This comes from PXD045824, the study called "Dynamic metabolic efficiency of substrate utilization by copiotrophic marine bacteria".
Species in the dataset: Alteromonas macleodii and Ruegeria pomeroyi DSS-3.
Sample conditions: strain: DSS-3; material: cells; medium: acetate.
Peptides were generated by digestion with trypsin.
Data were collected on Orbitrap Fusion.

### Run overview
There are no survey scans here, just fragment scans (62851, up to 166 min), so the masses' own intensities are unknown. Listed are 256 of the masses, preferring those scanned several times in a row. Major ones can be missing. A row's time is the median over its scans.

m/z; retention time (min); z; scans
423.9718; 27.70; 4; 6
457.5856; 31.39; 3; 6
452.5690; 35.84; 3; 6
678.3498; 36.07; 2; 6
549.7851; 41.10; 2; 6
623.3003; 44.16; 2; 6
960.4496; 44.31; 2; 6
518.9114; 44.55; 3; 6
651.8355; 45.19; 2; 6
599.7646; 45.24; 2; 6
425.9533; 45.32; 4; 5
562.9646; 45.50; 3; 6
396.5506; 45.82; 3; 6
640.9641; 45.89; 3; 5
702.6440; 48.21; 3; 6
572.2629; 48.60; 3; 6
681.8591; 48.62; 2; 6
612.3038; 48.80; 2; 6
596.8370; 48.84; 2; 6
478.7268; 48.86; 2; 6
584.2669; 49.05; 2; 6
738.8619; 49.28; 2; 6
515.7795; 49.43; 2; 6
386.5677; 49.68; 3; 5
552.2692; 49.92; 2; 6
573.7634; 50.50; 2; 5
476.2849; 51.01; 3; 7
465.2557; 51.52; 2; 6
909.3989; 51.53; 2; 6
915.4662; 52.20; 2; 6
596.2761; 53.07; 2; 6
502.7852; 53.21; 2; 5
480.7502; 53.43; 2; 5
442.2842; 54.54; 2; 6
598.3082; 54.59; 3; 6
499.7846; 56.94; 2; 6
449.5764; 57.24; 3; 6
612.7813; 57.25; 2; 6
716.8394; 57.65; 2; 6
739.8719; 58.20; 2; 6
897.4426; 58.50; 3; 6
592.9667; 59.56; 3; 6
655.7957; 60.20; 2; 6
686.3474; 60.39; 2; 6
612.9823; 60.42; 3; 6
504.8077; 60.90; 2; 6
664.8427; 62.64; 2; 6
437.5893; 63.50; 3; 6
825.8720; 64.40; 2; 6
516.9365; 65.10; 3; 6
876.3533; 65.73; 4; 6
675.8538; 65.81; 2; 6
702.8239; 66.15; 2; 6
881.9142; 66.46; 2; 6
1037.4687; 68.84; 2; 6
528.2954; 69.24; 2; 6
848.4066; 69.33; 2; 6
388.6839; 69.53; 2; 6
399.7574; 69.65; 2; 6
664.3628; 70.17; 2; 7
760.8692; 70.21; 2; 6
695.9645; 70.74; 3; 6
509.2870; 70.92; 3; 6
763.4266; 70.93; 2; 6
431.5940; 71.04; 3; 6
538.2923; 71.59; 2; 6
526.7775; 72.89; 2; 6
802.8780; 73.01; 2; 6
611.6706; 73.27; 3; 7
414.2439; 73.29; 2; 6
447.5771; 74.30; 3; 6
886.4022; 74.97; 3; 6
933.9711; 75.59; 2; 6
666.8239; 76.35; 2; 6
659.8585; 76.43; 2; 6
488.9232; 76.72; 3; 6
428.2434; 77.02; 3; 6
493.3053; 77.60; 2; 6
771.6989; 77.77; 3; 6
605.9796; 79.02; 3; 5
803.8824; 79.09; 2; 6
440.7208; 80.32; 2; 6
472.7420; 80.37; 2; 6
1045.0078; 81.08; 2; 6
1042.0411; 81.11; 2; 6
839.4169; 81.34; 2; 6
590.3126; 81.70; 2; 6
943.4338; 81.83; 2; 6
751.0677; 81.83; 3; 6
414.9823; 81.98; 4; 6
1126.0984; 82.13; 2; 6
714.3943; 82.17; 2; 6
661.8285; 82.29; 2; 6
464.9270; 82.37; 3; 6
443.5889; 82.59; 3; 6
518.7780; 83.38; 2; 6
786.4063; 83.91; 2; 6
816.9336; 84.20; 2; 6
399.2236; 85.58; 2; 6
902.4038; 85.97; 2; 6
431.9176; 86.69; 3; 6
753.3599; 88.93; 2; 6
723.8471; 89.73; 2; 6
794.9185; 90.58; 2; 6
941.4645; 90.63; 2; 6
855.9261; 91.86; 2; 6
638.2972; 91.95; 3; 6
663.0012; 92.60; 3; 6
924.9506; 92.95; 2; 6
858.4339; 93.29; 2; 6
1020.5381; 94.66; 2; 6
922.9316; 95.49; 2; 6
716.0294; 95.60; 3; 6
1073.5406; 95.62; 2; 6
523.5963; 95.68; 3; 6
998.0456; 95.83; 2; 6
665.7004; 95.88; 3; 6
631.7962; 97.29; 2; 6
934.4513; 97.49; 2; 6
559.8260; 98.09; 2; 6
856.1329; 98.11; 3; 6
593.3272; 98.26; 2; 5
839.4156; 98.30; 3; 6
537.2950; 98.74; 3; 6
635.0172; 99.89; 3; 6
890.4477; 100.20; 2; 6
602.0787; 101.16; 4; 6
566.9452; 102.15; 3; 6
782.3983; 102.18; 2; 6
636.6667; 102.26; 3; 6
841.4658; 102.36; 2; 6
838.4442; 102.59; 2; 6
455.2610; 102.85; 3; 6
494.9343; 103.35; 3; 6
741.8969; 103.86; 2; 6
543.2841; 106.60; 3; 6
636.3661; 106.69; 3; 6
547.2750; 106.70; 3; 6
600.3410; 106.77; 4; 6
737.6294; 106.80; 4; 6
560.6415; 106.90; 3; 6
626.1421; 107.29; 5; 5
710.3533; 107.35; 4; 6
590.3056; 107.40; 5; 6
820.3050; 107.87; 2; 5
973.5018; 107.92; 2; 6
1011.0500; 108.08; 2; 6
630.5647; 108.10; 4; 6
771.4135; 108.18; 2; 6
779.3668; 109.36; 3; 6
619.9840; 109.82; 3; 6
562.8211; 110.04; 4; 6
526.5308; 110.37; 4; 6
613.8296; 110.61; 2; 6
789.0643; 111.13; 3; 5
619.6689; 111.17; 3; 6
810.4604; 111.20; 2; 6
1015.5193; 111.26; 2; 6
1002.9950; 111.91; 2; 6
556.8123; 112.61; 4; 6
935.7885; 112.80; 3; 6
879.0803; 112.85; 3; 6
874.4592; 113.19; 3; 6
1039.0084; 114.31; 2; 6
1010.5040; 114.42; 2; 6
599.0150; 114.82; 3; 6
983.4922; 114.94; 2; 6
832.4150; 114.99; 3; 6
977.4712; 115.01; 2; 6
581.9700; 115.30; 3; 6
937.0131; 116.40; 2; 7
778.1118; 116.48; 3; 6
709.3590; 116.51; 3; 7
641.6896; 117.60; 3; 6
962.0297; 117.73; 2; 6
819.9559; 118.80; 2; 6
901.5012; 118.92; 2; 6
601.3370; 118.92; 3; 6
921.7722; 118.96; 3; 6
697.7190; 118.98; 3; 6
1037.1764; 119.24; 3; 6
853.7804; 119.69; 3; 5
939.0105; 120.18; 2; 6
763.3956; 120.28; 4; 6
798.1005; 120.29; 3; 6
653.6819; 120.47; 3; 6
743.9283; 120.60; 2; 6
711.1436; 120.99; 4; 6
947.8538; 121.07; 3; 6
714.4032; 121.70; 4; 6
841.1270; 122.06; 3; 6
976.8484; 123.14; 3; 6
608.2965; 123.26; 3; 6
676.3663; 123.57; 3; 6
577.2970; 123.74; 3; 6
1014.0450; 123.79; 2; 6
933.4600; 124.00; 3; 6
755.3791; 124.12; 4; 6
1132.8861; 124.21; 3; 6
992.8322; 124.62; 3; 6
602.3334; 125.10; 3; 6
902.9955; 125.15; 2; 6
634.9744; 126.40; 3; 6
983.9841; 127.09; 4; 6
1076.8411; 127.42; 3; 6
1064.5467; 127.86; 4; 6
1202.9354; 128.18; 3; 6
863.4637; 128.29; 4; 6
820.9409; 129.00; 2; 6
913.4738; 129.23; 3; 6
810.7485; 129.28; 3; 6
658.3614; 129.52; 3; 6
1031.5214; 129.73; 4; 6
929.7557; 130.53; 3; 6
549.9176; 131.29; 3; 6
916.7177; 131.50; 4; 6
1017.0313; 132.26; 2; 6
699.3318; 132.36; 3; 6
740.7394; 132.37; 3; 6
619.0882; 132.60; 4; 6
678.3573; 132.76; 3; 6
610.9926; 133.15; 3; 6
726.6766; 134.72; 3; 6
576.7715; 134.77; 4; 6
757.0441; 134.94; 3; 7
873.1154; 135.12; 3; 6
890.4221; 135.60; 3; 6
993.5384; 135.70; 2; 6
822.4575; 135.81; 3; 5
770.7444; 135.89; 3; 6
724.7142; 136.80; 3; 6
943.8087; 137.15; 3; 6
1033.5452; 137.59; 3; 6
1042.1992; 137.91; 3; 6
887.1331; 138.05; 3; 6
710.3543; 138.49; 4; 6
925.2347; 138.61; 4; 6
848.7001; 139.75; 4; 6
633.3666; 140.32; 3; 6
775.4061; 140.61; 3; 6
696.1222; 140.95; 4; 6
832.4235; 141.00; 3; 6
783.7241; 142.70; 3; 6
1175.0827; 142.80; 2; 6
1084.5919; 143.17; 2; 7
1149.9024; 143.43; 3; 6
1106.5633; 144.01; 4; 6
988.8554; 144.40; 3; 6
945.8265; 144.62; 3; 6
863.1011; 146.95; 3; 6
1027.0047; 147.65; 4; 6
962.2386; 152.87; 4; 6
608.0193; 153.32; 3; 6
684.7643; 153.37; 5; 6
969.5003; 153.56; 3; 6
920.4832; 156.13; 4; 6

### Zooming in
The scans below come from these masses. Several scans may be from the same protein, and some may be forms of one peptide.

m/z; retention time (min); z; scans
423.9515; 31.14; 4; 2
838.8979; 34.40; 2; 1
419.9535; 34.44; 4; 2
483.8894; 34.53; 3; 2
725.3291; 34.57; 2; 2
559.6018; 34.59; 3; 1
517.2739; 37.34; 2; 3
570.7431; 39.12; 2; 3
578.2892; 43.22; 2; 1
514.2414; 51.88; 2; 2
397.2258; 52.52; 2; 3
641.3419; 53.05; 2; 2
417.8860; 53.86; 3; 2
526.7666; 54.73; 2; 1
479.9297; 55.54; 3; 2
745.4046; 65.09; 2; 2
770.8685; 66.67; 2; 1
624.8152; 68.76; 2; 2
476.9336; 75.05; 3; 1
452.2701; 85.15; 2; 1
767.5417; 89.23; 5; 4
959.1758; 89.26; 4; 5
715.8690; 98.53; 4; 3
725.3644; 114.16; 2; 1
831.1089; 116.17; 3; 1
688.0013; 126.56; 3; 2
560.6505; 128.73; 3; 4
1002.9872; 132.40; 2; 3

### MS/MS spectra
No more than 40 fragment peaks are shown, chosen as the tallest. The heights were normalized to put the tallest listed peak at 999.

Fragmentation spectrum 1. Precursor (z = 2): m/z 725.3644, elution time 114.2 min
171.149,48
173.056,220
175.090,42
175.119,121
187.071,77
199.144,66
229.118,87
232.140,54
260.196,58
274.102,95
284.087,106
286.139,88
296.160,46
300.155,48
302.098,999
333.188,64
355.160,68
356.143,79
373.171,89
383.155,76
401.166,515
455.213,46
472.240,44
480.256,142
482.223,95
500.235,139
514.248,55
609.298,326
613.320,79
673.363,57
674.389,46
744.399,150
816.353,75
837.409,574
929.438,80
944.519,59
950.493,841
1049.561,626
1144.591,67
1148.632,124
First choice: DGEVVLIDEFTGR
P(correct): 99%
Also possible: n/a
Protein: Protein translocase subunit SecA 1 (secA1, Q5LWK0)
Peak assignments: 171.149 is internal-VV-CO, 173.056 is b2, 175.119 is y1, 187.071 is internal-GE, 199.144 is internal-VV, 229.118 is internal-EV, 232.140 is y2, 274.102 is a3, 284.087 is b3-H2O, 286.139 is internal-GEV, 302.098 is b3, 333.188 is y3, 373.171 is a4, 383.155 is b4-H2O, 401.166 is b4, 472.240 is a5, 480.256 is y4, 482.223 is b5-H2O, 500.235 is b5, 609.298 is y5, 613.320 is b6, 837.409 is y7, 950.493 is y8, 1049.561 is y9, 1148.632 is y10
Further peaks fit a co-eluting peptide: KPEM[Oxidation]DAQLVAESIAQQLER, charge 3, m/z 724.71; its peaks: 673.363 is y5, 744.399 is y6, 816.353 is b7, 929.438 is b8, 944.519 is y8, 1144.591 is y10

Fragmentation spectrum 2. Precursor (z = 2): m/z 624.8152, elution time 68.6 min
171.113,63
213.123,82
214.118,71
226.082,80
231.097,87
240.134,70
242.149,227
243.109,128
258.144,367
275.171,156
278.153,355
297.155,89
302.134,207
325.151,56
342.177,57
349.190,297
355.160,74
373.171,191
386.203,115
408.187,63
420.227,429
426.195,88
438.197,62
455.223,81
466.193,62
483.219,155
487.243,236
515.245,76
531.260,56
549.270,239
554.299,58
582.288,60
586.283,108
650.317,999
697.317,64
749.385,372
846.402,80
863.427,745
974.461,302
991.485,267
First choice: SGLQNVTEAAMK
P(correct): 99%
Also possible: n/a
Protein: Chaperone protein DnaK (dnaK, Q5LWJ6)
Peak assignments: 171.113 is internal-GL, 214.118 is internal-NV, 231.097 is internal-TE, 240.134 is b3-H2O, 242.149 is internal-LQ, 243.109 is internal-QN, 258.144 is b3, 278.153 is y2, 302.134 is internal-TEA, 342.177 is internal-QNV, 349.190 is y3, 373.171 is internal-TEAA, 386.203 is b4, 420.227 is y4, 483.219 is b5-NH3, 487.243 is y9-H2O++, 531.260 is y5-H2O, 549.270 is y5, 582.288 is b6-NH3, 650.317 is y6, 749.385 is y7, 846.402 is y8-NH3, 863.427 is y8, 974.461 is y9-NH3, 991.485 is y9

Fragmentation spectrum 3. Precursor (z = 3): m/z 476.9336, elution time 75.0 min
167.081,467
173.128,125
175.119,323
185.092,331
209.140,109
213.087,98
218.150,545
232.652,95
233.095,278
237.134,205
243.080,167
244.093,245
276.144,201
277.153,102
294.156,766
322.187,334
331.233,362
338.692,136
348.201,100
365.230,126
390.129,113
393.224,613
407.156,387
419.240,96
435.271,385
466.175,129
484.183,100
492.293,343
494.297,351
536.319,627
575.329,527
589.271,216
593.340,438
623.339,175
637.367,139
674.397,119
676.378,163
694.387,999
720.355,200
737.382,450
First choice: GVHVVTVNEYLAK
P(correct): 99%
Also possible: n/a
Protein: Protein translocase subunit SecA 1 (secA1, Q5LWK0)
Peak assignments: 209.140 is internal-VH-CO, 218.150 is y2, 237.134 is internal-VH, 244.093 is internal-NE, 276.144 is b3-H2O, 277.153 is internal-YL, 294.156 is b3, 331.233 is y3, 365.230 is a4, 393.224 is b4, 407.156 is internal-NEY, 492.293 is b5, 494.297 is y4, 575.329 is b6-H2O, 593.340 is b6, 623.339 is y5, 674.397 is b7-H2O, 720.355 is y6-NH3, 737.382 is y6
Further peaks fit a co-eluting peptide: EMGTTLFR, charge 2, m/z 477.74; its peaks: 175.119 is y1, 322.187 is y2, 435.271 is y3, 536.319 is y4, 637.367 is y5, 694.387 is y6

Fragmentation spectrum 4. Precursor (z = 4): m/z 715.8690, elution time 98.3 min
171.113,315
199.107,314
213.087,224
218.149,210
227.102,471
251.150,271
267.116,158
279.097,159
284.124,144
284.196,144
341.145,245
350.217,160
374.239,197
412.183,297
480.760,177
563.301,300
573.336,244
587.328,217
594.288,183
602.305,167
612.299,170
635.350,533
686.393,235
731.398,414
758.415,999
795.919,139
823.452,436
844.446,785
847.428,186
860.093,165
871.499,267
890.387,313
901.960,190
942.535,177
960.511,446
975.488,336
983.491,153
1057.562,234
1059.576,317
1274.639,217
First choice: GLLPEGQSLYDPESTTIVHHVNQGLR
P(correct): 90%
Also possible: n/a
Protein: Protein translocase subunit SecA 1 (secA1, Q5LWK0)
Peak assignments: 171.113 is b2, 284.124 is internal-PEG, 284.196 is b3, 412.183 is internal-PEGQ, 480.760 is y8++, 563.301 is y15+++, 587.328 is y5, 612.299 is internal-PEGQSL, 686.393 is y6, 731.398 is y13++, 795.919 is y14++, 823.452 is y7, 844.446 is y15++, 901.960 is y16++, 960.511 is y8, 983.491 is y17++, 1059.576 is y9
Further peaks fit a co-eluting peptide: LHVGLDPDQLDALGQAQGVAK, charge 3, m/z 715.71; its peaks: 218.149 is y2, 251.150 is b2, 350.217 is b3, 374.239 is y4, 573.336 is y6, 635.350 is b6, 758.415 is y8, 847.428 is b8, 871.499 is y9, 942.535 is y10, 975.488 is b9, 1057.562 is y11, 1274.639 is b12

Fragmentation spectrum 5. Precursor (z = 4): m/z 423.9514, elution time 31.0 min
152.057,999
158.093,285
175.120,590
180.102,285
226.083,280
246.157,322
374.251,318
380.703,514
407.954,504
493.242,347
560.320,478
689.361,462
First choice: M[Oxidation]VKDAEENAEADKAR
P(correct): 90%
Also possible: n/a
Protein: Chaperone protein DnaK (dnaK, Q5LWJ6)
Peak assignments: 158.093 is y1-NH3, 175.120 is y1, 246.157 is y2, 374.251 is y3, 380.703 is y7++, 407.954 is precursor-CH4SO++++, 493.242 is y9-H2O++, 560.320 is y5, 689.361 is y6

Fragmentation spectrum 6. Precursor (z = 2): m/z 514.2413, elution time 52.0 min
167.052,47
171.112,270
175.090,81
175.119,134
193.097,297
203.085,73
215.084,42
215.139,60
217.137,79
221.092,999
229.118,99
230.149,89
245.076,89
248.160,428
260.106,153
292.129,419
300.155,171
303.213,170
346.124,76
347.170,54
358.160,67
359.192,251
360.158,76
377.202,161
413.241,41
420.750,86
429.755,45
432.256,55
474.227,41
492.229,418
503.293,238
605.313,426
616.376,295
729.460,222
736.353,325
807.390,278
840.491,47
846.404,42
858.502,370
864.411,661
First choice: YGAMIDETK
P(correct): 99%
Also possible: n/a
Protein: Protein translocase subunit SecA 1 (secA1, Q5LWK0)
Peak assignments: 175.090 is internal-AM-CO, 193.097 is a2, 203.085 is internal-AM, 221.092 is b2, 229.118 is internal-ID, 230.149 is y2-H2O, 245.076 is internal-DE, 248.160 is y2, 260.106 is internal-GAM, 292.129 is b3, 346.124 is internal-DET, 358.160 is internal-IDE, 359.192 is y3-H2O, 360.158 is internal-MID, 377.202 is y3, 492.229 is y4, 605.313 is y5, 736.353 is y6, 807.390 is y7, 846.404 is y8-H2O, 864.411 is y8

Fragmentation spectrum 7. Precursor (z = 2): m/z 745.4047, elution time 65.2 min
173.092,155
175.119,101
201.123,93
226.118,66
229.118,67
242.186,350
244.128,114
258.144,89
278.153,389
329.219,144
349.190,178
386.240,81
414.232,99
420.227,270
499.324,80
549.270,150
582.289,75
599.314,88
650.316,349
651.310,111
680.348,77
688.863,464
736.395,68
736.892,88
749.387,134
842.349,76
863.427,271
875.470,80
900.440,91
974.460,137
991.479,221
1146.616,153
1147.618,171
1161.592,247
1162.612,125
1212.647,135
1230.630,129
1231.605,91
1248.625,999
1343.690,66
Against scan 2, the neutral mass is about 241.18 Da heavier. The peaks in common include scan 2's y2, y3, y4, y5, y6, y7, y8 and y9. Shifted by that mass: that scan's b3 to 499.324 (b5 here).
First choice: IKSGLQNVTEAAMK
P(correct): 99%
Also possible: n/a
Protein: Chaperone protein DnaK (dnaK, Q5LWJ6)
Peak assignments: 201.123 is internal-VT, 242.186 is b2, 258.144 is internal-SGL, 278.153 is y2, 329.219 is b3, 349.190 is y3, 386.240 is b4, 420.227 is y4, 499.324 is b5, 549.270 is y5, 650.316 is y6, 680.348 is y13-NH3++, 688.863 is y13++, 736.395 is precursor-H2O++, 736.892 is precursor-NH3++, 749.387 is y7, 863.427 is y8, 974.460 is y9-NH3, 991.479 is y9, 1161.592 is y11, 1212.647 is b12, 1231.605 is y12-NH3, 1248.625 is y12, 1343.690 is b13

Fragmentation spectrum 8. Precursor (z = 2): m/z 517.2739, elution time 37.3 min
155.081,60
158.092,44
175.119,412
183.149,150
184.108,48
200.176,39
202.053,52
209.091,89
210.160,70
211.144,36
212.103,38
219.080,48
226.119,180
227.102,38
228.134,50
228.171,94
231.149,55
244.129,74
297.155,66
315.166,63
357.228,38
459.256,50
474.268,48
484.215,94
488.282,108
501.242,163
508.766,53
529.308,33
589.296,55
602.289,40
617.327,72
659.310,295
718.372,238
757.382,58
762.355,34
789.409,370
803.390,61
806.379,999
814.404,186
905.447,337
First choice: KVFGTPNDR
P(correct): 99%
Also possible: n/a
Protein: Protein translocase subunit SecA 1 (secA1, Q5LWK0)
Peak assignments: 158.092 is y1-NH3, 175.119 is y1, 184.108 is internal-PN-CO, 200.176 is a2, 210.160 is b2-H2O, 211.144 is b2-NH3, 212.103 is internal-PN, 228.171 is b2, 357.228 is b3-H2O, 484.215 is y4-NH3, 501.242 is y4, 508.766 is precursor-NH3++, 602.289 is y5, 659.310 is y6, 806.379 is y7, 905.447 is y8

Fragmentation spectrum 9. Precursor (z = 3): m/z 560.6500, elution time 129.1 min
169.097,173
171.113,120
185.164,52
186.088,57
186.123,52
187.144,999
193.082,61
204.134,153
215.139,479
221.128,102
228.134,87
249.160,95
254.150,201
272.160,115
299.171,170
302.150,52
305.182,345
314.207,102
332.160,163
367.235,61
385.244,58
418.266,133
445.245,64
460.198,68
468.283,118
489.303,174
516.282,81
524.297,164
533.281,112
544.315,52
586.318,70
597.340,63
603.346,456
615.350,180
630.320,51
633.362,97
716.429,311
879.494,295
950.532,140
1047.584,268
First choice: TLVATFPAYLNALTGK
P(correct): 99%
Also possible: n/a
Protein: Protein translocase subunit SecA 1 (secA1, Q5LWK0)
Peak assignments: 169.097 is internal-PA, 171.113 is internal-VA, 186.088 is internal-NA, 186.123 is y2-H2O, 187.144 is a2, 204.134 is y2, 215.139 is b2, 228.134 is internal-LN, 254.150 is internal-VAT-H2O, 272.160 is internal-VAT, 299.171 is internal-LNA, 305.182 is y3, 314.207 is b3, 332.160 is internal-PAY, 367.235 is b4-H2O, 385.244 is b4, 418.266 is y4, 445.245 is internal-PAYL, 468.283 is b5-H2O, 489.303 is y5, 524.297 is y10++, 586.318 is y6-NH3, 603.346 is y6, 615.350 is b6-H2O, 630.320 is internal-PAYLNA, 633.362 is b6, 716.429 is y7, 879.494 is y8, 950.532 is y9, 1047.584 is y10

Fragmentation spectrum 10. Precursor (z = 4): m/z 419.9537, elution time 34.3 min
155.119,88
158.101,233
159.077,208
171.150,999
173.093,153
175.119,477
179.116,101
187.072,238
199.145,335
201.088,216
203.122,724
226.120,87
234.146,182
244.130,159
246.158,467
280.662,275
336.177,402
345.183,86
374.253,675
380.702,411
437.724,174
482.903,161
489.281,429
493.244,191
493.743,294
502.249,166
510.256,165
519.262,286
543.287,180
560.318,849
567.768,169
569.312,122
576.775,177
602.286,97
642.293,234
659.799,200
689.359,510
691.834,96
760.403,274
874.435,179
Relative to scan 5, this peptide measures about 15.99 Da lighter. Recurring here: that scan's y1, y2, y3, y5, y6 and y7++.
First choice: MVKDAEENAEADKAR
P(correct): 99%
Also possible: n/a
Protein: Chaperone protein DnaK (dnaK, Q5LWJ6)
Peak assignments: 159.077 is internal-DA-CO, 173.093 is internal-AE-CO, 175.119 is y1, 179.116 is y3-NH3++, 187.072 is internal-DA, 201.088 is internal-AE, 203.122 is a2, 244.130 is internal-KD, 246.158 is y2, 280.662 is y5++, 336.177 is y6-H2O++, 345.183 is y6++, 374.253 is y3, 380.702 is y7++, 437.724 is y8++, 482.903 is y13+++, 489.281 is y4, 493.244 is y9-H2O++, 502.249 is y9++, 543.287 is y5-NH3, 560.318 is y5, 602.286 is y11++, 659.799 is y12++, 689.359 is y6, 760.403 is y7, 874.435 is y8

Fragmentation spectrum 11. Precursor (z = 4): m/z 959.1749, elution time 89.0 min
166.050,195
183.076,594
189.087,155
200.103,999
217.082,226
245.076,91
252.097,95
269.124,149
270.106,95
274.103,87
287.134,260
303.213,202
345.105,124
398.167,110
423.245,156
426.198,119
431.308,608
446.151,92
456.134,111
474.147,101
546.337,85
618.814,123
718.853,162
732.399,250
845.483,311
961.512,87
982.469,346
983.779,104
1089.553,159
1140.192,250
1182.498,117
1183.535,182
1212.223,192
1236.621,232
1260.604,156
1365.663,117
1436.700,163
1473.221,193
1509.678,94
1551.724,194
First choice: AQSEGGDDEPAAADARPSDDDIVDAEFEDLGEDKRK
P(correct): 90%
Also possible: n/a
Protein: Chaperone protein DnaK (dnaK, Q5LWJ6)
Peak assignments: 183.076 is b2-NH3, 189.087 is internal-SE-CO, 200.103 is b2, 217.082 is internal-SE, 245.076 is internal-DE, 269.124 is b3-H2O, 270.106 is b3-NH3, 274.103 is internal-SEG, 287.134 is b3, 303.213 is y2, 345.105 is internal-GGDD, 398.167 is b4-H2O, 423.245 is y7++, 426.198 is internal-PAAAD, 431.308 is y3, 546.337 is y4, 618.814 is y10++, 718.853 is y12++, 732.399 is y6, 845.483 is y7, 982.469 is y27+++, 1089.553 is y9, 1236.621 is y10, 1260.604 is y22++, 1365.663 is y11, 1436.700 is y12, 1551.724 is y13

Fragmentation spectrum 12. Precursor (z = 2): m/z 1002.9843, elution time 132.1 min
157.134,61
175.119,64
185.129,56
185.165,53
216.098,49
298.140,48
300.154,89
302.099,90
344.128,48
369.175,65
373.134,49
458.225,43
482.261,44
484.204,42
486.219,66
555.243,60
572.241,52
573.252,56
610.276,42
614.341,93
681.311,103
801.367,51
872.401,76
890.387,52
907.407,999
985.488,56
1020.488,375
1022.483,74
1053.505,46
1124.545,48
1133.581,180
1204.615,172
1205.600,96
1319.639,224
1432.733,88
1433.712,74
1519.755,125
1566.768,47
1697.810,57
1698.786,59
First choice: ALDGESLDALLPEAFANCR
P(correct): 99%
Also possible: n/a
Protein: Protein translocase subunit SecA 1 (secA1, Q5LWK0)
Peak assignments: 157.134 is a2, 175.119 is y1, 185.129 is b2, 298.140 is internal-PEA, 300.154 is b3, 302.099 is internal-DGE, 458.225 is a5, 486.219 is b5, 555.243 is b6-H2O, 573.252 is b6, 610.276 is y5, 681.311 is y6, 801.367 is b8, 872.401 is b9, 890.387 is y8-NH3, 907.407 is y8, 985.488 is b10, 1020.488 is y9, 1133.581 is y10, 1204.615 is y11, 1319.639 is y12, 1432.733 is y13, 1519.755 is y14

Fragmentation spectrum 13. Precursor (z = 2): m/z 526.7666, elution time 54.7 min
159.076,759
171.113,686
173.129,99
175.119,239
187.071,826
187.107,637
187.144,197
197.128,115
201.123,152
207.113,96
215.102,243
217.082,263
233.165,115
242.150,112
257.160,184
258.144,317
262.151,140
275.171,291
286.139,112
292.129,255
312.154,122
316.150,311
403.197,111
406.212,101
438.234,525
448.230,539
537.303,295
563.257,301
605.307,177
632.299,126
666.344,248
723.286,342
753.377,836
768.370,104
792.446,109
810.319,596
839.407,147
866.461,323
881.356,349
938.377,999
First choice: GELSEVYQK
P(correct): 99%
Also possible: n/a
Protein: Protein translocase subunit SecA 1 (secA1, Q5LWK0)
Peak assignments: 159.076 is a2, 187.071 is b2, 257.160 is y2-H2O, 258.144 is y2-NH3, 275.171 is y2, 316.150 is internal-SEV, 438.234 is y3, 537.303 is y4, 666.344 is y5, 753.377 is y6, 866.461 is y7
Further peaks fit a co-eluting peptide: LGASC[Carbamidomethyl]DWSR, charge 2, m/z 526.23; its peaks: 171.113 is b2, 175.119 is y1, 242.150 is b3, 262.151 is y2, 448.230 is y3, 563.257 is y4, 723.286 is y5, 810.319 is y6, 881.356 is y7, 938.377 is y8

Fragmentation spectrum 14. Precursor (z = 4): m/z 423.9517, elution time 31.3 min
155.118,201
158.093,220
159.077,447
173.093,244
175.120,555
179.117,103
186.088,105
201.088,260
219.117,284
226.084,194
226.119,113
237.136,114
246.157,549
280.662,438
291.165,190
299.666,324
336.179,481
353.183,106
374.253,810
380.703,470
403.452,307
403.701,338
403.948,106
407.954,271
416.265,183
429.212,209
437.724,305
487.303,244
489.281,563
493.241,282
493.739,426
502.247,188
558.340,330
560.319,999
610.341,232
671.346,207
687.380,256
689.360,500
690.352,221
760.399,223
Same precursor as scan 5 and at about the same time. Shared peaks include that scan's y1, y2, y3, y5, y6 and y7++.
First choice: M[Oxidation]VKDAEENAEADKAR
P(correct): 99%
Also possible: n/a
Protein: Chaperone protein DnaK (dnaK, Q5LWJ6)
Peak assignments: 158.093 is y1-NH3, 173.093 is internal-AE-CO, 175.120 is y1, 179.117 is y3-NH3++, 186.088 is internal-NA, 201.088 is internal-AE, 219.117 is a2, 246.157 is y2, 280.662 is y5++, 336.179 is y6-H2O++, 374.253 is y3, 380.703 is y7++, 407.954 is precursor-CH4SO++++, 429.212 is y8-NH3++, 437.724 is y8++, 489.281 is y4, 493.241 is y9-H2O++, 502.247 is y9++, 560.319 is y5, 671.346 is y6-H2O, 689.360 is y6, 760.399 is y7

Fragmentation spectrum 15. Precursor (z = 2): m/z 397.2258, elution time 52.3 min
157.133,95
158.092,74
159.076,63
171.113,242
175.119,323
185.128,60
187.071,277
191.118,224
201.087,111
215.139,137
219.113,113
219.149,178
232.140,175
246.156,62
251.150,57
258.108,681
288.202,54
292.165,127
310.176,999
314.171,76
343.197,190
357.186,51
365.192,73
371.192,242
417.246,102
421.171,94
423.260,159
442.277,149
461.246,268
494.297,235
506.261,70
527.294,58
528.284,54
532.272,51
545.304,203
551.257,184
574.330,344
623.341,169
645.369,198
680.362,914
First choice: LGEAIYK
P(correct): 99%
Also possible: n/a
Protein: Chaperone protein DnaK (dnaK, Q5LWJ6)
Peak assignments: 171.113 is b2, 258.108 is internal-GEA, 292.165 is y2-H2O, 310.176 is y2, 314.171 is internal-EAI, 343.197 is a4, 371.192 is b4, 423.260 is y3, 494.297 is y4, 623.341 is y5, 680.362 is y6

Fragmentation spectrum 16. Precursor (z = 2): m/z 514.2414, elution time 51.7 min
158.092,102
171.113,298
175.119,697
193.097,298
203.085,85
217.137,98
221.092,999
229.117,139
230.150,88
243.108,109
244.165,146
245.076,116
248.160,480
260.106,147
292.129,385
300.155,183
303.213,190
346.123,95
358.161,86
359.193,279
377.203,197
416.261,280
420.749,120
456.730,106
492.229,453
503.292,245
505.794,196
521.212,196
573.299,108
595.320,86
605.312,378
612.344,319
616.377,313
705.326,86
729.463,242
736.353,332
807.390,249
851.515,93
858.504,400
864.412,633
Same precursor as scan 6 and at about the same time. Shared peaks include scan 6's b3, y2, y3, y4, y5, y6, y7 and y8.
First choice: YGAMIDETK
P(correct): 99%
Also possible: n/a
Protein: Protein translocase subunit SecA 1 (secA1, Q5LWK0)
Peak assignments: 193.097 is a2, 203.085 is internal-AM, 221.092 is b2, 229.117 is internal-ID, 230.150 is y2-H2O, 245.076 is internal-DE, 248.160 is y2, 260.106 is internal-GAM, 292.129 is b3, 346.123 is internal-DET, 358.161 is internal-IDE, 359.193 is y3-H2O, 377.203 is y3, 492.229 is y4, 605.312 is y5, 736.353 is y6, 807.390 is y7, 864.412 is y8

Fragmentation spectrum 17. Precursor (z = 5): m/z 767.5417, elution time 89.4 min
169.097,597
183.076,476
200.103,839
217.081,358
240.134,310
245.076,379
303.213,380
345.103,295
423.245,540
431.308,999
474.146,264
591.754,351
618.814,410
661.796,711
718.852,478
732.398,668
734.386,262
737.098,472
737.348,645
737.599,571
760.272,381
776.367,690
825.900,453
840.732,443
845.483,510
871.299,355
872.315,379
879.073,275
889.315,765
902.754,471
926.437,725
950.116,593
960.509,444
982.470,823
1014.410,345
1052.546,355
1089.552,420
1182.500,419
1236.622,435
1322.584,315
Same neutral mass as scan 11, at another charge and at about the same time. The peaks in common include scan 11's y6, y7, y7++, y9, y10, y10++, y12++ and y27+++.
First choice: AQSEGGDDEPAAADARPSDDDIVDAEFEDLGEDKRK
P(correct): 99%
Also possible: n/a
Protein: Chaperone protein DnaK (dnaK, Q5LWJ6)
Peak assignments: 169.097 is internal-PA, 183.076 is b2-NH3, 200.103 is b2, 217.081 is internal-SE, 240.134 is internal-PAA, 245.076 is internal-DE, 303.213 is y2, 345.103 is internal-GGDD, 423.245 is y7++, 431.308 is y3, 618.814 is y10++, 718.852 is y12++, 732.398 is y6, 760.272 is b8, 776.367 is y13++, 825.900 is y14++, 840.732 is y22+++, 845.483 is y7, 871.299 is b9-H2O, 879.073 is y23+++, 889.315 is b9, 902.754 is y24+++, 926.437 is y25+++, 950.116 is y26+++, 960.509 is y8, 982.470 is y27+++, 1089.552 is y9, 1236.622 is y10

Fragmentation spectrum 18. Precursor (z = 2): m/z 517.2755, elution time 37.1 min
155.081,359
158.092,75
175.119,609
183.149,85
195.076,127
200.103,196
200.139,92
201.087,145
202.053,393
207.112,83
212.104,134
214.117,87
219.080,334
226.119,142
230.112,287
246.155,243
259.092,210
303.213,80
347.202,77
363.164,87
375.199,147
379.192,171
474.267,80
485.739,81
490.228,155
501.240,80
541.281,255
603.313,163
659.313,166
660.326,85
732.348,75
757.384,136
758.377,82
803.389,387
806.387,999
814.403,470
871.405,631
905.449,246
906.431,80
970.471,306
Same precursor as scan 8 and at about the same time. Shared peaks include scan 8's y1, y4, y6, y7 and y8.
First choice: KVFGTPNDR
P(correct): 99%
Also possible: n/a
Protein: Protein translocase subunit SecA 1 (secA1, Q5LWK0)
Peak assignments: 158.092 is y1-NH3, 175.119 is y1, 501.240 is y4, 659.313 is y6, 806.387 is y7, 905.449 is y8
Further peaks fit a co-eluting peptide: TQAEIDEAR, charge 2, m/z 516.75; its peaks: 230.112 is b2, 246.155 is y2, 375.199 is y3, 490.228 is y4, 603.313 is y5, 732.348 is y6, 803.389 is y7

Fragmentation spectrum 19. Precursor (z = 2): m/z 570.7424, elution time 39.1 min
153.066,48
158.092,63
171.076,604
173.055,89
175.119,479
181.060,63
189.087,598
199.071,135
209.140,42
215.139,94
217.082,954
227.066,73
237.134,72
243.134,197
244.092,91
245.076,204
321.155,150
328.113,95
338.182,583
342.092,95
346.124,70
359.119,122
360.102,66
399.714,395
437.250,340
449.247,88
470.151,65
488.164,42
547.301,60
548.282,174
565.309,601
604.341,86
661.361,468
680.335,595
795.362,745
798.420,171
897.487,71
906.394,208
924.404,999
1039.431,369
First choice: TDEDDQVYR
P(correct): 99%
Also possible: n/a
Protein: Protein translocase subunit SecA 1 (secA1, Q5LWK0)
Peak assignments: 158.092 is y1-NH3, 175.119 is y1, 189.087 is a2, 199.071 is b2-H2O, 217.082 is b2, 227.066 is internal-DE-H2O, 244.092 is internal-DQ, 245.076 is internal-DE, 321.155 is y2-NH3, 328.113 is b3-H2O, 338.182 is y2, 342.092 is internal-DED-H2O, 346.124 is b3, 359.119 is internal-DDQ, 360.102 is internal-DED, 437.250 is y3, 488.164 is internal-EDDQ, 547.301 is y4-H2O, 548.282 is y4-NH3, 565.309 is y4, 680.335 is y5, 795.362 is y6, 906.394 is y7-H2O, 924.404 is y7, 1039.431 is y8

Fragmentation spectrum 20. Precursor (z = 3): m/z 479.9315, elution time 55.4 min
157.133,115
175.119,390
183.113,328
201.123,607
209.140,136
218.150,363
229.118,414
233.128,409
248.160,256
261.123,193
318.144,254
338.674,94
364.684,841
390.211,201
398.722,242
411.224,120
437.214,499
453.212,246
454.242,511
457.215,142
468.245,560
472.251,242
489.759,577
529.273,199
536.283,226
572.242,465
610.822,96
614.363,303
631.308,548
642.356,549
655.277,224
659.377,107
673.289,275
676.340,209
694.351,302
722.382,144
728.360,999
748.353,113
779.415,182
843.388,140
First choice: RLSDGLHQAIEAK
P(correct): 99%
Also possible: n/a
Protein: Protein translocase subunit SecA 1 (secA1, Q5LWK0)
Peak assignments: 201.123 is y2-NH3, 218.150 is y2, 390.211 is b7++, 398.722 is y7++, 454.242 is b8++, 472.251 is b4, 489.759 is b9++, 529.273 is b5, 610.822 is b11++, 614.363 is a6, 642.356 is b6, 659.377 is y6, 779.415 is b7
Further peaks fit a co-eluting peptide: NRADDTAGTVFDR, charge 3, m/z 479.89; its peaks: 175.119 is y1, 437.214 is y3, 457.215 is b4, 536.283 is y4, 572.242 is b5, 673.289 is b6, 694.351 is y6

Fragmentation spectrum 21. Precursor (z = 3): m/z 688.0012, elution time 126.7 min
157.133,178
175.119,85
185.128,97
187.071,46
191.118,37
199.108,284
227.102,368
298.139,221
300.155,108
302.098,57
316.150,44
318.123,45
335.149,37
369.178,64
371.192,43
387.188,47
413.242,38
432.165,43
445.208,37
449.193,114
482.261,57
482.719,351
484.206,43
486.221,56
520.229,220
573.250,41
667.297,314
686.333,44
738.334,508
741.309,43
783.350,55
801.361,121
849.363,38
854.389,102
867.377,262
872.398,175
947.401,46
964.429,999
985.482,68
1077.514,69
Relative to scan 12, this peptide measures about 57.03 Da heavier. The peaks in common include that scan's b2, b3, b5, b6, b8, b9, b10 and y1. Shifted by that mass: scan 12's y5 to 667.297, y6 to 738.334, y8 to 964.429, y9 to 1077.514.
First choice: ALDGESLDALLPEAFANC[Carbamidomethyl]R
P(correct): 99%
Also possible: n/a
Protein: Protein translocase subunit SecA 1 (secA1, Q5LWK0)
Peak assignments: 157.133 is a2, 175.119 is y1, 185.128 is b2, 187.071 is internal-GE, 199.108 is internal-PE-CO, 227.102 is internal-PE, 298.139 is internal-PEA, 300.155 is b3, 302.098 is internal-DGE, 316.150 is internal-SLD, 318.123 is y2-NH3, 335.149 is y2, 387.188 is internal-GESL, 413.242 is internal-LDAL, 432.165 is y3-NH3, 445.208 is internal-PEAF, 449.193 is y3, 482.719 is y8++, 486.221 is b5, 520.229 is y4, 573.250 is b6, 667.297 is y5, 686.333 is b7, 738.334 is y6, 783.350 is b8-H2O, 801.361 is b8, 849.363 is y7-H2O, 854.389 is b9-H2O, 867.377 is y7, 872.398 is b9, 947.401 is y8-NH3, 964.429 is y8, 985.482 is b10, 1077.514 is y9

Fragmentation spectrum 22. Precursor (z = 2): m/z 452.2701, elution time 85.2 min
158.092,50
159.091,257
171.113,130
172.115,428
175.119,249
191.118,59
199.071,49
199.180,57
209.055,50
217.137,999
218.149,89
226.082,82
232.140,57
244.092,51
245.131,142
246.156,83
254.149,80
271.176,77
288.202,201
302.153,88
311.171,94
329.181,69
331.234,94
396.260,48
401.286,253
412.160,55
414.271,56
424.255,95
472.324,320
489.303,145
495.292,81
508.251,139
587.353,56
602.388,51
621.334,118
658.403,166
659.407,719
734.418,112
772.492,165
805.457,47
First choice: MLGLGTLAK
P(correct): 99%
Also possible: n/a
Protein: Protein translocase subunit SecA 1 (secA1, Q5LWK0)
Peak assignments: 171.113 is internal-LG, 217.137 is a2, 218.149 is y2, 245.131 is b2, 302.153 is b3, 329.181 is internal-GLGT, 331.234 is y3, 414.271 is y4-H2O, 489.303 is y5, 602.388 is y6, 659.407 is y7, 772.492 is y8

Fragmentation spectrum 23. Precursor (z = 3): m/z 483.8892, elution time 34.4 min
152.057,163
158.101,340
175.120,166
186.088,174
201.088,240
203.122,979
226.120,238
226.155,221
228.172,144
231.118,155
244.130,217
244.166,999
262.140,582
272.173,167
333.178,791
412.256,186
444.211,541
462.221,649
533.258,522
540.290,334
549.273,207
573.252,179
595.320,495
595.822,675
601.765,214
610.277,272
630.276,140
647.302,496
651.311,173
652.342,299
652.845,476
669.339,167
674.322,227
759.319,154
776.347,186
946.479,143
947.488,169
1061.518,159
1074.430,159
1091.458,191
Relative to scan 10, this peptide measures about 227.14 Da lighter. Moved by the same mass: that scan's y4 to 262.140 (y2 here), y5 to 333.178 (y3 here), y6 to 462.221 (y4 here), y7 to 533.258 (y5 here), y8 to 647.302 (y6 here).
First choice: MVKDAEENAEADK
P(correct): 99%
Also possible: n/a
Protein: Chaperone protein DnaK (dnaK, Q5LWJ6)
Peak assignments: 186.088 is internal-NA, 201.088 is internal-AE, 203.122 is a2, 228.172 is internal-VK, 231.118 is b2, 244.130 is y2-H2O, 262.140 is y2, 333.178 is y3, 444.211 is y4-H2O, 462.221 is y4, 533.258 is y5, 601.765 is y11-NH3++, 610.277 is y11++, 630.276 is y6-NH3, 647.302 is y6, 674.322 is b6, 759.319 is y7-NH3, 776.347 is y7, 1074.430 is y10-NH3, 1091.458 is y10

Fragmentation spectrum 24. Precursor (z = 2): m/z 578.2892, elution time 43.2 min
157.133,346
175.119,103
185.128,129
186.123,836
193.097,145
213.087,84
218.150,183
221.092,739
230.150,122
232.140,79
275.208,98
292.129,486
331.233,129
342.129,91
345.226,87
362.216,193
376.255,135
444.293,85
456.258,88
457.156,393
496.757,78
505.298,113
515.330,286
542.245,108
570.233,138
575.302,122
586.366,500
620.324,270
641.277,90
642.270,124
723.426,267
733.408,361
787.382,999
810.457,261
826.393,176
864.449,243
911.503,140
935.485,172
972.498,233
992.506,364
Relative to scan 16, the neutral mass is about 128.10 Da heavier. Shared peaks include scan 16's b2 and b3. Shifted by that mass: that scan's y2 to 376.255 (y3 here), y3 to 505.298 (y4 here), y4 to 620.324 (y5 here), y5 to 733.408 (y6 here), y6 to 864.449 (y7 here).
First choice: YGAMIDETKK
P(correct): 99%
Also possible: n/a
Protein: Protein translocase subunit SecA 1 (secA1, Q5LWK0)
Peak assignments: 193.097 is a2, 221.092 is b2, 275.208 is y2, 292.129 is b3, 376.255 is y3, 496.757 is y9++, 505.298 is y4, 620.324 is y5, 733.408 is y6, 864.449 is y7, 935.485 is y8, 992.506 is y9
Further peaks fit a co-eluting peptide: ALGKPDEDIAK, charge 2, m/z 578.81; its peaks: 185.128 is b2, 218.150 is y2, 331.233 is y3, 575.302 is y5, 787.382 is y7, 826.393 is b8, 972.498 is y9

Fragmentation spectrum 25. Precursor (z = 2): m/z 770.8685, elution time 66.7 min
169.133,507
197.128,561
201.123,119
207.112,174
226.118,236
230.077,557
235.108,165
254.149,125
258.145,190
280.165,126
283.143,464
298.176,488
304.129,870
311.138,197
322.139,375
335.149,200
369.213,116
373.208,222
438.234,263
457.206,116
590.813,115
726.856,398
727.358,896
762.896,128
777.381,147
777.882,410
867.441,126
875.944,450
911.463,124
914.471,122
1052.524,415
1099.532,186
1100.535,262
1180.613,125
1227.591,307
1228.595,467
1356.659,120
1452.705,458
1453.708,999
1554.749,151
First choice: DNMKGELSEVYQK
P(correct): 90%
Also possible: n/a
Protein: Protein translocase subunit SecA 1 (secA1, Q5LWK0)
Peak assignments: 230.077 is b2, 258.145 is y2-NH3, 438.234 is y3, 590.813 is y10++, 1052.524 is y9, 1180.613 is y10

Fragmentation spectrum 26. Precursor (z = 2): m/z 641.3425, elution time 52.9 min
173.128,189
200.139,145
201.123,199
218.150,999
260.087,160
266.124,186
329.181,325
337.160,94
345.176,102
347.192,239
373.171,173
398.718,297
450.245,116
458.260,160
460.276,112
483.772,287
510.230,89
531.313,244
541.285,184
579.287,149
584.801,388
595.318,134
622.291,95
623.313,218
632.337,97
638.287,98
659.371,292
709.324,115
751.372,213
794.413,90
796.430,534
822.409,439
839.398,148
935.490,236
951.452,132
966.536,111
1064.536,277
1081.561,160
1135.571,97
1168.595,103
Relative to scan 20, the neutral mass is about 156.10 Da lighter. The peaks in common include that scan's y2, y6 and y7++. Moved by the same mass: that scan's b5 to 373.171 (b4 here), b7 to 623.313 (b6 here).
First choice: LSDGLHQAIEAK
P(correct): 99%
Also possible: n/a
Protein: Protein translocase subunit SecA 1 (secA1, Q5LWK0)
Peak assignments: 173.128 is a2, 200.139 is y2-H2O, 201.123 is b2, 218.150 is y2, 260.087 is internal-SDG, 266.124 is internal-HQ, 329.181 is y3-H2O, 337.160 is internal-HQA, 345.176 is a4, 347.192 is y3, 373.171 is b4, 398.718 is y7++, 450.245 is internal-LHQA, 460.276 is y4, 483.772 is y9++, 531.313 is y5, 541.285 is y10++, 584.801 is y11++, 595.318 is a6, 623.313 is b6, 632.337 is precursor-H2O++, 659.371 is y6, 751.372 is b7, 794.413 is a8, 796.430 is y7, 822.409 is b8, 935.490 is b9, 966.536 is y9, 1064.536 is b10, 1081.561 is y10, 1135.571 is b11, 1168.595 is y11

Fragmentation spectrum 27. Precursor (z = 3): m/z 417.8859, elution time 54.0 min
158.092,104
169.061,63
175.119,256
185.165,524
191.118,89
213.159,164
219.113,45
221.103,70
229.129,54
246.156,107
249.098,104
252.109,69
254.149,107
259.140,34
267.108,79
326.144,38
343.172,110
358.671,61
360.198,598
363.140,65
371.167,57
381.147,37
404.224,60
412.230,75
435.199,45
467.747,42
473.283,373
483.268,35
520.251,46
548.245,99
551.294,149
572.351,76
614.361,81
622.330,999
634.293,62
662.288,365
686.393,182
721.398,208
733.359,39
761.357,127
First choice: EGIEHNVLNAR
P(correct): 99%
Also possible: n/a
Protein: Protein translocase subunit SecA 1 (secA1, Q5LWK0)
Peak assignments: 158.092 is y1-NH3, 169.061 is b2-H2O, 175.119 is y1, 229.129 is y2-NH3, 246.156 is y2, 249.098 is internal-EH-H2O, 252.109 is internal-HN, 267.108 is internal-EH, 343.172 is y3-NH3, 360.198 is y3, 412.230 is y7++, 467.747 is y8-H2O++, 473.283 is y4, 548.245 is b5-H2O, 572.351 is y5, 662.288 is b6-H2O, 686.393 is y6, 761.357 is b7-H2O
Further peaks fit a co-eluting peptide: IVAFQTR, charge 2, m/z 417.75; its peaks: 213.159 is b2, 404.224 is y3, 551.294 is y4, 622.330 is y5, 721.398 is y6

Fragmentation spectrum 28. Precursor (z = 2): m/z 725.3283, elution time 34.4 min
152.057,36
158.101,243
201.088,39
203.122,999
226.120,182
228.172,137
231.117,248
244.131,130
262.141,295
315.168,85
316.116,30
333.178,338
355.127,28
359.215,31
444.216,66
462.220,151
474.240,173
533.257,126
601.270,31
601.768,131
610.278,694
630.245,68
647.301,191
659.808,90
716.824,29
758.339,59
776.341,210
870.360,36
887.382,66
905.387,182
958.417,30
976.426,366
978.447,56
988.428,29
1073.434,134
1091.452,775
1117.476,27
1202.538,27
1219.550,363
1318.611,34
Same neutral mass as scan 23, in a different charge state and at about the same time. Recurring here: that scan's y2, y3, y4, y5, y6, y7, y10 and y11++.
First choice: MVKDAEENAEADK
P(correct): 99%
Also possible: n/a
Protein: Chaperone protein DnaK (dnaK, Q5LWJ6)
Peak assignments: 201.088 is internal-AE, 203.122 is a2, 228.172 is internal-VK, 231.117 is b2, 244.131 is y2-H2O, 262.141 is y2, 315.168 is y3-H2O, 316.116 is internal-DAE, 333.178 is y3, 359.215 is b3, 444.216 is y4-H2O, 462.220 is y4, 474.240 is b4, 533.257 is y5, 601.270 is y11-H2O++, 601.768 is y11-NH3++, 610.278 is y11++, 647.301 is y6, 659.808 is y12++, 716.824 is precursor-NH3++, 758.339 is y7-H2O, 776.341 is y7, 887.382 is y8-H2O, 905.387 is y8, 958.417 is y9-H2O, 976.426 is y9, 1073.434 is y10-H2O, 1091.452 is y10, 1117.476 is b10, 1219.550 is y11, 1318.611 is y12

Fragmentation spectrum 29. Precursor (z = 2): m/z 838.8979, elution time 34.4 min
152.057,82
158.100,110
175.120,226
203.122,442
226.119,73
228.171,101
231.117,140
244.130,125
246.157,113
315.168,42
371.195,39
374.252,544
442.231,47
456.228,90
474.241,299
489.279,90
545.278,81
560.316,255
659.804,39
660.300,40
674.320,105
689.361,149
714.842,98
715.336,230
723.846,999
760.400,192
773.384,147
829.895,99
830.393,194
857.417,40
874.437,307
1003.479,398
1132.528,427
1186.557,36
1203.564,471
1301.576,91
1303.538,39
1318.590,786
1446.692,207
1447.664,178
The same neutral mass as scan 10, in a different charge state and at about the same time. Shared peaks include that scan's y2, y3, y4, y5, y6, y7, y8 and y12++.
First choice: MVKDAEENAEADKAR
P(correct): 99%
Also possible: n/a
Protein: Chaperone protein DnaK (dnaK, Q5LWJ6)
Peak assignments: 175.120 is y1, 203.122 is a2, 228.171 is internal-VK, 231.117 is b2, 244.130 is internal-KD, 246.157 is y2, 315.168 is internal-KDA, 374.252 is y3, 456.228 is b4-H2O, 474.241 is b4, 489.279 is y4, 545.278 is b5, 560.316 is y5, 659.804 is y12++, 660.300 is y12++ 13C, 674.320 is b6, 689.361 is y6, 714.842 is y13-H2O++, 715.336 is y13-NH3++, 723.846 is y13++, 760.400 is y7, 773.384 is y14++, 829.895 is precursor-H2O++, 830.393 is precursor-NH3++, 857.417 is y8-NH3, 874.437 is y8, 1003.479 is y9, 1132.528 is y10, 1203.564 is y11, 1301.576 is y12-NH3, 1303.538 is b12, 1318.590 is y12, 1446.692 is y13

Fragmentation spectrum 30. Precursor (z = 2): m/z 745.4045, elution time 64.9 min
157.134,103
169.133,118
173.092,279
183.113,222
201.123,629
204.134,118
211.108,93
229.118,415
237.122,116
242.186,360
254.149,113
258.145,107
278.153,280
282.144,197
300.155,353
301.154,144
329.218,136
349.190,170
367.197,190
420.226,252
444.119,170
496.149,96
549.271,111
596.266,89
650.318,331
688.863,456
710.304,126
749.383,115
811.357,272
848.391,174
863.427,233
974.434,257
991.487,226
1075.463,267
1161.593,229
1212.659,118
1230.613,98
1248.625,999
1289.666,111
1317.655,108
Same precursor as scan 7 and at about the same time. Shared peaks include scan 7's y5, y6, y7, y8, y9, y11, y12 and y13++.
First choice: IKSGLQNVTEAAMK
P(correct): 99%
Also possible: n/a
Protein: Chaperone protein DnaK (dnaK, Q5LWJ6)
Peak assignments: 183.113 is internal-VT-H2O, 201.123 is internal-VT, 242.186 is b2, 258.145 is internal-SGL, 278.153 is y2, 329.218 is b3, 349.190 is y3, 420.226 is y4, 549.271 is y5, 650.318 is y6, 688.863 is y13++, 749.383 is y7, 863.427 is y8, 991.487 is y9, 1161.593 is y11, 1212.659 is b12, 1230.613 is y12-H2O, 1248.625 is y12
Further peaks fit a co-eluting peptide: EVALTYTNNDYGK, charge 2, m/z 744.35; its peaks: 204.134 is y2, 229.118 is b2, 300.155 is b3, 367.197 is y3, 596.266 is y5, 811.357 is y7, 1075.463 is y9

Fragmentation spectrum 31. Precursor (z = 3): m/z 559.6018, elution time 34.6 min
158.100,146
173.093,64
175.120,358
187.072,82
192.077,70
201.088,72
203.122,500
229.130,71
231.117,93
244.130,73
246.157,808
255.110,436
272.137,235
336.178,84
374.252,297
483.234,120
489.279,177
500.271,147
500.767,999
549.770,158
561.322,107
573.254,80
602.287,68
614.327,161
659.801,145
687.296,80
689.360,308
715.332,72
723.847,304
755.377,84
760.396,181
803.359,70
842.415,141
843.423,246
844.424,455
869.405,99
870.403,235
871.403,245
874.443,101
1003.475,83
The same neutral mass as scan 10, in a different charge state and at about the same time. Shared peaks include scan 10's y2, y3, y4, y6, y7, y8, y11++ and y12++.
First choice: MVKDAEENAEADKAR
P(correct): 99%
Also possible: n/a
Protein: Chaperone protein DnaK (dnaK, Q5LWJ6)
Peak assignments: 173.093 is internal-AE-CO, 175.120 is y1, 187.072 is internal-DA, 201.088 is internal-AE, 203.122 is a2, 229.130 is y2-NH3, 231.117 is b2, 244.130 is internal-KD, 246.157 is y2, 336.178 is y6-H2O++, 374.252 is y3, 489.279 is y4, 602.287 is y11++, 659.801 is y12++, 689.360 is y6, 715.332 is y13-NH3++, 723.847 is y13++, 760.396 is y7, 803.359 is b7, 874.443 is y8, 1003.475 is y9

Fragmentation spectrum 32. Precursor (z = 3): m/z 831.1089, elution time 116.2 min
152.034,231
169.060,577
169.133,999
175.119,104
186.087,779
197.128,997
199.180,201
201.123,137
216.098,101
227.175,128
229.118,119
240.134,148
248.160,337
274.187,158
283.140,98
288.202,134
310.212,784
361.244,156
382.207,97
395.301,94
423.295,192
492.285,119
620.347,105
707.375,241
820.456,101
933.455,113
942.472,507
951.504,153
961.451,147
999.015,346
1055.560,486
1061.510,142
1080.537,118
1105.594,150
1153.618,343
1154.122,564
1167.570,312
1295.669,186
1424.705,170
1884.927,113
First choice: GQPVLLGTTSIEKSEMLSQMLTK
P(correct): 99%
Also possible: n/a
Protein: Protein translocase subunit SecA 1 (secA1, Q5LWK0)
Peak assignments: 169.060 is b2-NH3, 169.133 is internal-PV-CO, 186.087 is b2, 197.128 is internal-PV, 199.180 is internal-LL-CO, 201.123 is internal-SI, 216.098 is internal-SQ, 227.175 is internal-LL, 248.160 is y2, 283.140 is b3, 310.212 is internal-PVL, 361.244 is y3, 382.207 is b4, 423.295 is internal-PVLL, 492.285 is y4, 620.347 is y5, 707.375 is y6, 820.456 is y7, 942.472 is y17++, 951.504 is y8, 999.015 is y18++, 1055.560 is y19++, 1080.537 is y9, 1153.618 is y21++, 1154.122 is y21++ 13C, 1167.570 is y10, 1295.669 is y11, 1424.705 is y12

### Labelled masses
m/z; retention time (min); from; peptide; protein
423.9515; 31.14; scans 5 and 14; M[Oxidation]VKDAEENAEADKAR; dnaK
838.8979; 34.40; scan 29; MVKDAEENAEADKAR; dnaK
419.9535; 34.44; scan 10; MVKDAEENAEADKAR; dnaK
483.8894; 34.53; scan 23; MVKDAEENAEADK; dnaK
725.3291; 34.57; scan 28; MVKDAEENAEADK; dnaK
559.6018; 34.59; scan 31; MVKDAEENAEADKAR; dnaK
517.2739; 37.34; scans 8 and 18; KVFGTPNDR; secA1
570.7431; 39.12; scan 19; TDEDDQVYR; secA1
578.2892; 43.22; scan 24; YGAMIDETKK; secA1
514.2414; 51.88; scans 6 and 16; YGAMIDETK; secA1
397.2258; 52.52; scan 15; LGEAIYK; dnaK
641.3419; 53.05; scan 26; LSDGLHQAIEAK; secA1
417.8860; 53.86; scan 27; EGIEHNVLNAR; secA1
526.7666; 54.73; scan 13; GELSEVYQK; secA1
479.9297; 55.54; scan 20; RLSDGLHQAIEAK; secA1
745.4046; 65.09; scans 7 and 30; IKSGLQNVTEAAMK; dnaK
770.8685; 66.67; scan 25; DNMKGELSEVYQK; secA1
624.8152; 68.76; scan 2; SGLQNVTEAAMK; dnaK
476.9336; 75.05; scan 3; GVHVVTVNEYLAK; secA1
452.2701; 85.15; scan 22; MLGLGTLAK; secA1
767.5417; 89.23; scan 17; AQSEGGDDEPAAADARPSDDDIVDAEFEDLGEDKRK; dnaK
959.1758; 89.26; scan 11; AQSEGGDDEPAAADARPSDDDIVDAEFEDLGEDKRK; dnaK
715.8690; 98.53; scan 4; GLLPEGQSLYDPESTTIVHHVNQGLR; secA1
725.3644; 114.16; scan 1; DGEVVLIDEFTGR; secA1
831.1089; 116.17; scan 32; GQPVLLGTTSIEKSEMLSQMLTK; secA1
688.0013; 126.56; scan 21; ALDGESLDALLPEAFANC[Carbamidomethyl]R; secA1
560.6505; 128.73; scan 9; TLVATFPAYLNALTGK; secA1
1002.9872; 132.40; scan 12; ALDGESLDALLPEAFANCR; secA1

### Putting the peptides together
- Scans 1, 3, 4, 6, 8, 9, 12, 13, 16, 18, 19, 20, 21, 22, 24, 25, 26, 27 and 32: 16 peptides of Protein translocase subunit SecA 1 (secA1, Q5LWK0). These scans cover residues 1-18, 56-74, 111-139, 191-203, 280-305, 320-332, 338-350, 411-419, 425-434 and 439-472 of its 901 residues.
- Scans 2, 5, 7, 10, 11, 14, 15, 17, 23, 28, 29, 30 and 31: 6 peptides of Chaperone protein DnaK (dnaK, Q5LWJ6). These scans cover residues 510-524 and 581-637 of its 637 residues.